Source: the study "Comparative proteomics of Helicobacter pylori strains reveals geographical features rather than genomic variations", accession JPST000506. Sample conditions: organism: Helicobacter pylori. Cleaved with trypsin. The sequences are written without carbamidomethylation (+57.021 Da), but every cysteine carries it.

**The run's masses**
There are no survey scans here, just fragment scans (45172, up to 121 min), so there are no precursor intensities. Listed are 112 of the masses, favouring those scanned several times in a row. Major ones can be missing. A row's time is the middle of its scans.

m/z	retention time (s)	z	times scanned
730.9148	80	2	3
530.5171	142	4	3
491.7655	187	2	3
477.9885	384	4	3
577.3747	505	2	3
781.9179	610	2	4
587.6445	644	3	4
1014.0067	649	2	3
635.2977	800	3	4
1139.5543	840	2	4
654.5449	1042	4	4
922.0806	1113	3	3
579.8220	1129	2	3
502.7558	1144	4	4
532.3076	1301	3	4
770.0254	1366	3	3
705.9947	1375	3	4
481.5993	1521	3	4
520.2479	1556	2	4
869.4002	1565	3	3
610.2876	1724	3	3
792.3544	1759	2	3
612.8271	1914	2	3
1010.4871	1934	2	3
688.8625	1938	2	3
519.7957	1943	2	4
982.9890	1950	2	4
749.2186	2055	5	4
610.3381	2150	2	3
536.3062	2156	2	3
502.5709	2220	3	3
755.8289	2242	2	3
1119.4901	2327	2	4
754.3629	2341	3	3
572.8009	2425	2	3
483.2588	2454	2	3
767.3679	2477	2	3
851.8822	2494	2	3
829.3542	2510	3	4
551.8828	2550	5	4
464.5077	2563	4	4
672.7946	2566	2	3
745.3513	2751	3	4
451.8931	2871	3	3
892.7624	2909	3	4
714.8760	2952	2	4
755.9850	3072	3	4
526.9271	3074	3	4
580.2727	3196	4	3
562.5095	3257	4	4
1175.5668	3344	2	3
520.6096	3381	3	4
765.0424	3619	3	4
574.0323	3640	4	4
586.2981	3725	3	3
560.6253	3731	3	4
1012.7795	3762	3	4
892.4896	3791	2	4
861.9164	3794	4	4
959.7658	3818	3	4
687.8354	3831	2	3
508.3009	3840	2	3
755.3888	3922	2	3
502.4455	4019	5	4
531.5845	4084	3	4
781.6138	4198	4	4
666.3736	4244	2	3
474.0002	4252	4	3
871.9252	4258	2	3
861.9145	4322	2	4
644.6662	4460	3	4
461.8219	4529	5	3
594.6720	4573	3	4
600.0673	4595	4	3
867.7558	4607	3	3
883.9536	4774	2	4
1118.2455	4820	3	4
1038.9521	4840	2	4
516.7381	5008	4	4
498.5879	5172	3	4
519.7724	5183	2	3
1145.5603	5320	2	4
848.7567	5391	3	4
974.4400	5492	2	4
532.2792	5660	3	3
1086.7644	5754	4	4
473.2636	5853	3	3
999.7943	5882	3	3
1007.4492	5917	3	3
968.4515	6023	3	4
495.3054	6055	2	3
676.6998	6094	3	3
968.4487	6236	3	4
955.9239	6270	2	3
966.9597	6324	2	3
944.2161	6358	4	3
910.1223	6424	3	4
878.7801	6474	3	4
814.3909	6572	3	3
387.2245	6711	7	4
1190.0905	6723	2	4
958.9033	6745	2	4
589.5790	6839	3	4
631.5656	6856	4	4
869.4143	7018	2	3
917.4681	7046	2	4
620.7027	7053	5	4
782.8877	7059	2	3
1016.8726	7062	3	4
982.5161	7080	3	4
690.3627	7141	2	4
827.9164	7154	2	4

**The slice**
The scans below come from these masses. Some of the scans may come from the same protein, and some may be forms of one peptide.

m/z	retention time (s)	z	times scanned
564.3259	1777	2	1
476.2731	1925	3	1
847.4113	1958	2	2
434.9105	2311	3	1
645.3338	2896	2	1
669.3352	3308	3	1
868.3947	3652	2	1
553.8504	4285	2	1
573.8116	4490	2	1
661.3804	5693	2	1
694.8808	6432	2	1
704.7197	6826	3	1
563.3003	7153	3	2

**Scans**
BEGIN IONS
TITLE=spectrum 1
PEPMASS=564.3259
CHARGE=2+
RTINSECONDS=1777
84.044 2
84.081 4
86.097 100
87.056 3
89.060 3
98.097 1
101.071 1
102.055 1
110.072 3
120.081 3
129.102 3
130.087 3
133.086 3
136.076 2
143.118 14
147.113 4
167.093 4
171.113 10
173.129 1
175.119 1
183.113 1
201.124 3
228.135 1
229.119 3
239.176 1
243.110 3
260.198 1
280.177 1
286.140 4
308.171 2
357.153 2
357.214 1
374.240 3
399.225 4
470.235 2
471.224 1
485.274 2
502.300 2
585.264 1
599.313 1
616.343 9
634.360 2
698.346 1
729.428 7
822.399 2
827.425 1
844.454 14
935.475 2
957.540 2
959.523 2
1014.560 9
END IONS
Fragment assignments:
147.113	y1 +K
260.198	y2 +L
374.240	y3 +N
502.300	y4 +Q
616.343	y5 +N
729.428	y6 +I
844.454	y7 +D
957.540	y8 +I
1014.560	y9 +G
171.113	b2 +IG
399.225	b4 +ID
129.102	y1-H2O
130.087	y1-NH3
357.214	y3-NH3
485.274	y4-NH3
599.313	y5-NH3
827.425	y7-NH3
143.118	a2
201.124	int ID-CO
228.135	int IN
229.119	int ID
243.110	int NQ
286.140	int GID
357.153	int NQN
470.235	int INQN
471.224	int DINQ
84.044	imm(Q-NH3)
84.081	imm(K-NH3)
86.097	imm(L/I)
87.056	imm(N)
101.071	imm(Q)
First choice: IGIDINQNLK
Certainty: confident

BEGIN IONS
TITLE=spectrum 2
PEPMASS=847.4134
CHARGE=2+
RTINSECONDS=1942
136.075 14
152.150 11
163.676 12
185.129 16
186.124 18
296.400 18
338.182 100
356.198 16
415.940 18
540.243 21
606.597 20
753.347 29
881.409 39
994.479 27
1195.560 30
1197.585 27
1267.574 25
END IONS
Fragment assignments:
338.182	y2 +YR
540.243	y4 +SD
753.347	y6 +NV
881.409	y7 +Q
994.479	y8 +L
1267.574	y11 +DSA
185.129	b2 +IA
356.198	b4 +NG
136.075	imm(Y)
First choice: IANGADSALQNVSDYR
Certainty: confident

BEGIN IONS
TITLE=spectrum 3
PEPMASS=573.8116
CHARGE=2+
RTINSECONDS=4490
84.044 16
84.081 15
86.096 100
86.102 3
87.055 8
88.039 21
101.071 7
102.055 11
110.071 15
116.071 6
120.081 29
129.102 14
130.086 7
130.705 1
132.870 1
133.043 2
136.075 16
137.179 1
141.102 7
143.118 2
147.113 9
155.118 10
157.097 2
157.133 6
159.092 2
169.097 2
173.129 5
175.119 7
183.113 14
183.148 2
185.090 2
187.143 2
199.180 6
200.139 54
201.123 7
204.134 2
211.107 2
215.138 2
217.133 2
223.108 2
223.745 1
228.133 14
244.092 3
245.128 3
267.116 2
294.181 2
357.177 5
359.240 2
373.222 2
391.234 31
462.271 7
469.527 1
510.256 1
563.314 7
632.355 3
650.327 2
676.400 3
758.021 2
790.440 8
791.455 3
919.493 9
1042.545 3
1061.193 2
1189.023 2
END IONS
Fragment assignments:
147.113	y1 +K
294.181	y2 +F
391.234	y3 +P
462.271	y4 +A
563.314	y5 +T
676.400	y6 +L
790.440	y7 +N
919.493	y8 +E
228.133	b2 +NL
357.177	b3 +E
129.102	y1-H2O
130.086	y1-NH3
373.222	y3-H2O
211.107	b2-NH3
87.055	a1
200.139	a2
141.102	int AP-CO
169.097	int AP
187.143	int LT-CO
215.138	int LT
217.133	int PF-CO
244.092	int EN
245.128	int PF
84.044	imm(E-H2O)
84.081	imm(K-NH3)
86.096	imm(L/I)
102.055	imm(E)
120.081	imm(F)
First choice: NLENLTAPFK
Certainty: confident

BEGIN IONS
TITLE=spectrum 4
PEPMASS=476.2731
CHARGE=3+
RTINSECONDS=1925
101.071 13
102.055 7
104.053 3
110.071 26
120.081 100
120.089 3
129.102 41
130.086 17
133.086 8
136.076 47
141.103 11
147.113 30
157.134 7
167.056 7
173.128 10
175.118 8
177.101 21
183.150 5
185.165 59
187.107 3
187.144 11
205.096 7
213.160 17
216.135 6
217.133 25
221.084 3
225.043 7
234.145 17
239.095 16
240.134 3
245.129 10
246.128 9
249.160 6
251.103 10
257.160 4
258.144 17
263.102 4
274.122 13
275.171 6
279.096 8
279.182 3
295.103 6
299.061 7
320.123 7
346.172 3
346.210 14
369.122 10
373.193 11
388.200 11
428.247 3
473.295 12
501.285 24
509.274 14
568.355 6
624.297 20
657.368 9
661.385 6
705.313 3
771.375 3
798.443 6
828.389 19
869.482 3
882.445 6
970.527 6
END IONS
Fragment assignments:
147.113	y1 +K
234.145	y2 +S
661.385	y6
798.443	y7 +H
869.482	y8 +A
970.527	y9 +T
213.160	b2 +VL
129.102	y1-H2O
130.086	y1-NH3
216.135	y2-H2O
185.165	a2
428.247	int SLQV
101.071	imm(Q)
110.071	imm(H)
120.081	imm(F)
First choice: VLPFTAHSLQVSK
Certainty: confident
Another precursor seems to contribute: KVCLVGFDYAQK/3 at m/z 476.58, with y2 275.171, y3 346.210, b3 388.200, b4 501.285, y4 509.274, y5 624.297, y7 828.389

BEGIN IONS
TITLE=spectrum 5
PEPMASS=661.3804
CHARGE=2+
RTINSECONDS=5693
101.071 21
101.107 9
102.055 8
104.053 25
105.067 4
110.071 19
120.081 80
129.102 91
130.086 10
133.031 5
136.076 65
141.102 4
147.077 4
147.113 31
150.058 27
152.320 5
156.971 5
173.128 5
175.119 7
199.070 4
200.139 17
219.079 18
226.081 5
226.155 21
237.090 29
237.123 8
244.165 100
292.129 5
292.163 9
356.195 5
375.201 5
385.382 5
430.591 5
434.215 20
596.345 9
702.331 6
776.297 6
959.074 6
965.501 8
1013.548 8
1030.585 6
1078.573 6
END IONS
Fragment assignments:
147.113	y1 +K
244.165	y2 +P
1030.585	y9
292.163	b2 +KY
965.501	b8
1078.573	b9 +L
129.102	y1-H2O
130.086	y1-NH3
226.155	y2-H2O
1013.548	y9-NH3
101.107	a1
292.129	int YQ
101.071	imm(Q)
120.081	imm(F)
136.076	imm(Y)
First choice: KYQDLGIFLPK
Certainty: leaning

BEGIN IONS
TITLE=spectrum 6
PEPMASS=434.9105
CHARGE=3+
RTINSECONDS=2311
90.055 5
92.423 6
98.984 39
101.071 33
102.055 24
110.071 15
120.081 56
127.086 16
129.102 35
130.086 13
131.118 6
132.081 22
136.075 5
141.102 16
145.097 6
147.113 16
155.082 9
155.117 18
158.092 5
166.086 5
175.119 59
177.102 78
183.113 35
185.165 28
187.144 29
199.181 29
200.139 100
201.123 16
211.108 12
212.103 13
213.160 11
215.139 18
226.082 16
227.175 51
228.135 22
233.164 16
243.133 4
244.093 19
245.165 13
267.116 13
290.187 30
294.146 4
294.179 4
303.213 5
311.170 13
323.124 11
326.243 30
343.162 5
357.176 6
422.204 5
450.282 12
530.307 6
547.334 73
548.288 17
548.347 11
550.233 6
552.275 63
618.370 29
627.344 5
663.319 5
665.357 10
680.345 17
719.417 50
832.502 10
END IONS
Compared with scan 3, the neutral mass is about 156.10 Da heavier. Recurring here: scan 3's b2 and b3. Shifted by that mass: scan 3's y1 to 303.213 (y2 here), y2 to 450.282 (y3 here), y3 to 547.334 (y4 here), y4 to 618.370 (y5 here), y5 to 719.417 (y6 here).
Fragment assignments:
175.119	y1 +R
303.213	y2 +K
450.282	y3 +F
547.334	y4 +P
618.370	y5 +A
719.417	y6 +T
832.502	y7 +L
228.135	b2 +NL
357.176	b3 +E
158.092	y1-NH3
530.307	y4-NH3
211.108	b2-NH3
200.139	a2
102.055	imm(E)
120.081	imm(F)
First choice: NLENLTAPFKR
Certainty: confident

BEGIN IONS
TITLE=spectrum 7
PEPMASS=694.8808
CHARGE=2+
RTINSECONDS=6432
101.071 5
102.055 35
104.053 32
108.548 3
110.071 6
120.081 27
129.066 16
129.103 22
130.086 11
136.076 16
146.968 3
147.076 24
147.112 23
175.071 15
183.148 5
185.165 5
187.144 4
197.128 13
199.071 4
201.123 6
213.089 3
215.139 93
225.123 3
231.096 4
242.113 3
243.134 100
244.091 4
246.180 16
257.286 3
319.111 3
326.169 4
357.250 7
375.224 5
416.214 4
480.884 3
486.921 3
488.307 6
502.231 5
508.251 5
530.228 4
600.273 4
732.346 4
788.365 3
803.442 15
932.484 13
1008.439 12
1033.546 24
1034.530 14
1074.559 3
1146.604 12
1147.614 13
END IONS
Fragment assignments:
147.112	y1 +K
246.180	y2 +V
375.224	y3 +E
488.307	y4 +L
803.442	y7 +SDI
932.484	y8 +E
1033.546	y9 +T
1146.604	y10 +I
243.134	b2 +IE
788.365	b7
129.103	y1-H2O
130.086	y1-NH3
225.123	b2-H2O
215.139	a2
231.096	int TE
102.055	imm(E)
1147.614	y10 iso1
First choice: IEITESDILEVK
Certainty: confident

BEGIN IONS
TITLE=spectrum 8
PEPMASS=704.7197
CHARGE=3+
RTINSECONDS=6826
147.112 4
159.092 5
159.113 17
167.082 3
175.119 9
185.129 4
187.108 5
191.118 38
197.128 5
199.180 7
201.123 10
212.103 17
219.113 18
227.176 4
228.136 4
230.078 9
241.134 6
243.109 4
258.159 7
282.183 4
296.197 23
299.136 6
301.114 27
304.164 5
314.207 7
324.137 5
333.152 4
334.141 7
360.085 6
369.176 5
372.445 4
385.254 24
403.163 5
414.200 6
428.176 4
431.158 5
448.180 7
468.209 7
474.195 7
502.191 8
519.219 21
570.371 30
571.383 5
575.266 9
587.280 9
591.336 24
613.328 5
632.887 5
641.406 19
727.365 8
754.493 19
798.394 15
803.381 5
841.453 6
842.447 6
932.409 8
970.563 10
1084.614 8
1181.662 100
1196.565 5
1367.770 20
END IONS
Fragment assignments:
175.119	y1 +R
385.254	y3 +PI
570.371	y5 +GK
641.406	y6 +A
754.493	y7 +L
970.563	y9 +SE
1084.614	y10 +N
1181.662	y11 +P
591.336	y11++
1367.770	y13 +SV
219.113	b2 +AF
334.141	b3 +D
448.180	b4 +N
519.219	b5 +A
431.158	b4-NH3
502.191	b5-NH3
727.365	b7-H2O
191.118	a2
159.113	int SV-CO
185.129	int AL
187.108	int SV
197.128	int VP
199.180	int LL-CO
201.123	int LS
212.103	int PN
227.176	int LL
230.078	int DN
296.197	int LLS-H2O
299.136	int PNS
301.114	int DNA
314.207	int LLS
414.200	int DNAL
428.176	int PNSE
First choice: AFDNALLSVPNSELAGKPIR
Certainty: confident

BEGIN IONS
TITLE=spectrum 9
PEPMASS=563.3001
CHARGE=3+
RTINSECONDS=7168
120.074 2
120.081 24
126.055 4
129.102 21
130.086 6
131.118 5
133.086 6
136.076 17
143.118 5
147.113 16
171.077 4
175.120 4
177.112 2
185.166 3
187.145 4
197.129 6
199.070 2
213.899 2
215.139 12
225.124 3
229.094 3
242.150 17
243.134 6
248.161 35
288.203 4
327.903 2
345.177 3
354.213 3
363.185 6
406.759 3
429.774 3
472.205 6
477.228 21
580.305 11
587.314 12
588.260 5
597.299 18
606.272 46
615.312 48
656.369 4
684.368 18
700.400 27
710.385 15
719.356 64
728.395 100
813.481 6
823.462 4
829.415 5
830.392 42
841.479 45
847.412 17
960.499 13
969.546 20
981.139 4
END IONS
Fragment assignments:
147.113	y1 +K
248.161	y2 +T
363.185	y3 +D
477.228	y4 +N
606.272	y5 +E
719.356	y6 +L
847.412	y7 +Q
960.499	y8 +L
243.134	b2 +EL
615.312	b5 +RDT
728.395	b6 +I
841.479	b7 +L
969.546	b8 +Q
129.102	y1-H2O
130.086	y1-NH3
345.177	y3-H2O
588.260	y5-H2O
830.392	y7-NH3
225.124	b2-H2O
597.299	b5-H2O
710.385	b6-H2O
823.462	b7-H2O
215.139	a2
587.314	a5
700.400	a6
813.481	a7
242.150	int LQ
472.205	int LEND
First choice: ELRDTILQLENDTK
Certainty: confident

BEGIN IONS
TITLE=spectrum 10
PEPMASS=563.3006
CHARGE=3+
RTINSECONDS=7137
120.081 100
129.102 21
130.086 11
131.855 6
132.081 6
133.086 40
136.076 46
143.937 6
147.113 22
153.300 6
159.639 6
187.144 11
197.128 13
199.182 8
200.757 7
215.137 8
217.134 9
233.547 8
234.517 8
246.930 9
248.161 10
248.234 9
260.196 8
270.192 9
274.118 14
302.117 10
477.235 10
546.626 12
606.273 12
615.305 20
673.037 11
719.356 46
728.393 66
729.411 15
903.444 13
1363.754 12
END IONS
The same precursor as scan 9. Shared peaks include that scan's b5, b6, y1, y2, y4, y5 and y6.
Fragment assignments:
147.113	y1 +K
248.161	y2 +T
477.235	y4 +ND
606.273	y5 +E
719.356	y6 +L
615.305	b5
728.393	b6 +I
129.102	y1-H2O
130.086	y1-NH3
215.137	a2
First choice: ELRDTILQLENDTK
Certainty: confident

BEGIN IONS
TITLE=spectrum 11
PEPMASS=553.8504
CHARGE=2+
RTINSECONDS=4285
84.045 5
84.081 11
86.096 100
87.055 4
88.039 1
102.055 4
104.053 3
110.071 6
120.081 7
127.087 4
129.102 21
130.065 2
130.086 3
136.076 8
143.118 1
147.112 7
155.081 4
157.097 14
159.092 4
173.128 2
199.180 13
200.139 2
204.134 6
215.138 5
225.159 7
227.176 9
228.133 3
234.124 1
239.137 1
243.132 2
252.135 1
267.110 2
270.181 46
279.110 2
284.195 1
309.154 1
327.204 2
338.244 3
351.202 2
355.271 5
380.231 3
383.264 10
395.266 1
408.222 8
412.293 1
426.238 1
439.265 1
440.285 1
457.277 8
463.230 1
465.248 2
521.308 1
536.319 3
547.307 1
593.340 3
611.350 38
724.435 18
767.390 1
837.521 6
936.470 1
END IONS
Fragment assignments:
147.112	y1 +K
204.134	y2 +G
457.277	y5 +PGV
611.350	y7 +GP
724.435	y8 +I
837.521	y9 +L
157.097	b2 +GV
270.181	b3 +L
383.264	b4 +L
130.086	y1-NH3
129.102	a2
355.271	a4
127.087	int GP-CO
155.081	int GP
199.180	int LL-CO
227.176	int LL
252.135	int GPP
284.195	int LIG
309.154	int GPPG
351.202	int PPGV
408.222	int PPGVG
84.081	imm(K-NH3)
86.096	imm(L/I)
First choice: GVLLIGPPGVGK
Certainty: confident

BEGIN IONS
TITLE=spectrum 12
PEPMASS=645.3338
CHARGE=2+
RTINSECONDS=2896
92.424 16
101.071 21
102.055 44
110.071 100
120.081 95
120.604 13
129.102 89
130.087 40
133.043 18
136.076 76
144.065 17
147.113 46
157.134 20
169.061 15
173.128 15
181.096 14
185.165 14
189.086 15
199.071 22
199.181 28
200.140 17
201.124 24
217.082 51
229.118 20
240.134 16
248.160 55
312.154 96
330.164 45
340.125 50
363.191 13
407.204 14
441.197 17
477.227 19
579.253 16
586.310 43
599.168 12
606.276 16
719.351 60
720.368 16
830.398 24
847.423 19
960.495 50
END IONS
Compared with scan 9, the neutral mass is about 398.23 Da lighter. Shared peaks include scan 9's y1, y2, y3, y4, y5, y6, y7 and y8. Moved by the same mass: scan 9's b5 to 217.082 (b2 here), b6 to 330.164 (b3 here).
Fragment assignments:
147.113	y1 +K
248.160	y2 +T
363.191	y3 +D
477.227	y4 +N
606.276	y5 +E
719.351	y6 +L
847.423	y7 +Q
960.495	y8 +L
217.082	b2 +DT
330.164	b3 +I
129.102	y1-H2O
130.087	y1-NH3
830.398	y7-NH3
199.071	b2-H2O
312.154	b3-H2O
189.086	a2
101.071	imm(Q)
102.055	imm(E)
First choice: DTILQLENDTK
Certainty: confident

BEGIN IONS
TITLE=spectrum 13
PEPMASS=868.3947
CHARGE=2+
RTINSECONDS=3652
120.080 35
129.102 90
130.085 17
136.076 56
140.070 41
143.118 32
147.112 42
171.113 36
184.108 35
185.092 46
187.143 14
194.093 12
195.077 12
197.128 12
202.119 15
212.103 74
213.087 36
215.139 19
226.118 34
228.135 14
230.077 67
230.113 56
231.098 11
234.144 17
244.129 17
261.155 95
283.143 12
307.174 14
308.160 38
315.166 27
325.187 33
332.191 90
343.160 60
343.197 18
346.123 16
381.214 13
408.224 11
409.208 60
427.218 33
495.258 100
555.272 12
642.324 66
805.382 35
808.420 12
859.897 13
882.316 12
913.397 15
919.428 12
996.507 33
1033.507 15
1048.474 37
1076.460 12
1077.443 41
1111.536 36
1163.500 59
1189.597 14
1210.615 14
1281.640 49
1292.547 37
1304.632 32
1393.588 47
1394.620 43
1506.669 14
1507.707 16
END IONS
Fragment assignments:
147.112	y1 +K
261.155	y2 +N
332.191	y3 +A
495.258	y4 +Y
642.324	y5 +F
805.382	y6 +Y
919.428	y7 +N
1048.474	y8 +E
1163.500	y9 +D
1292.547	y10 +E
1393.588	y11 +T
1506.669	y12 +L
230.113	b2 +QT
343.197	b3 +L
129.102	y1-H2O
130.085	y1-NH3
244.129	y2-NH3
315.166	y3-NH3
212.103	b2-H2O
213.087	b2-NH3
325.187	b3-H2O
427.218	b4-NH3
555.272	b5-H2O
913.397	b8-H2O
1076.460	b9-H2O
1077.443	b9-NH3
202.119	a2
187.143	int TL-CO
197.128	int TL-H2O
215.139	int TL
231.098	int TE
346.123	int TED
120.080	imm(F)
136.076	imm(Y)
First choice: QTLTEDENYFYANK
Certainty: confident

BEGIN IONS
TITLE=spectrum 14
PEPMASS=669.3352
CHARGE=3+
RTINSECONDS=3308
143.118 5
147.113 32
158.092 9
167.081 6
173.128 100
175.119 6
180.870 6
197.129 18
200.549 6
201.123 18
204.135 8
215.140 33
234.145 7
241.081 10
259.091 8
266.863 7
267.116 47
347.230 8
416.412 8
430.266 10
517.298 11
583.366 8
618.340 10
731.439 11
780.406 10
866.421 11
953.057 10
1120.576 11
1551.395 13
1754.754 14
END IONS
Fragment assignments: none
First choice: unassigned

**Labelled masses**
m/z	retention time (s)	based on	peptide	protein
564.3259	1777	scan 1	IGIDINQNLK	HP_0415 (or a close relative)
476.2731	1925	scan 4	VLPFTAHSLQVSK	a variant or close relative of HP_0415
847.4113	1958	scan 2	IANGADSALQNVSDYR	HP_0415
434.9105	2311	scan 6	NLENLTAPFKR	ATP-dependent metallopeptidase FtsH/Yme1/Tma family protein (A0ABD7CB16)
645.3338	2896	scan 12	DTILQLENDTK	Isoprenyl transferase (A0A1A9HCB5)
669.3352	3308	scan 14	unknown	-
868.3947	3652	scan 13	QTLTEDENYFYANK	ATP-dependent metallopeptidase FtsH/Yme1/Tma family protein (A0ABD7CB16)
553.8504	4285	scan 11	GVLLIGPPGVGK	ATP-dependent metallopeptidase FtsH/Yme1/Tma family protein (A0ABD7CB16)
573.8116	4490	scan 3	NLENLTAPFK	ATP-dependent metallopeptidase FtsH/Yme1/Tma family protein (A0ABD7CB16)
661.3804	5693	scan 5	KYQDLGIFLPK (uncertain)	ATP-dependent metallopeptidase FtsH/Yme1/Tma family protein (A0ABD7CB16), if the peptide is right
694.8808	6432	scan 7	IEITESDILEVK	ATP-dependent metallopeptidase FtsH/Yme1/Tma family protein (A0ABD7CB16)
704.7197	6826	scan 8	AFDNALLSVPNSELAGKPIR	HP_0415 (or a close relative)
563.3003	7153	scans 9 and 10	ELRDTILQLENDTK	Isoprenyl transferase (A0A1A9HCB5)

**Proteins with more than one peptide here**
- Scans 1, 2, 4 and 8: 4 peptides of Uncharacterized MscS family protein HP_0415 (HP_0415, O25170) or of its close relatives.
- Scans 3, 6, 7, 11 and 13: 5 peptides of ATP-dependent metallopeptidase FtsH/Yme1/Tma family protein (HGK51_01470, A0ABD7CB16). These scans cover residues 6-16, 63-76, 197-208 and 383-394 of its 550 residues. Scan 5 may belong here too.
- Scans 9, 10 and 12: 2 peptides of Isoprenyl transferase (AA973_05515, A0A1A9HCB5). These scans cover residues 95-108 of its 223 residues.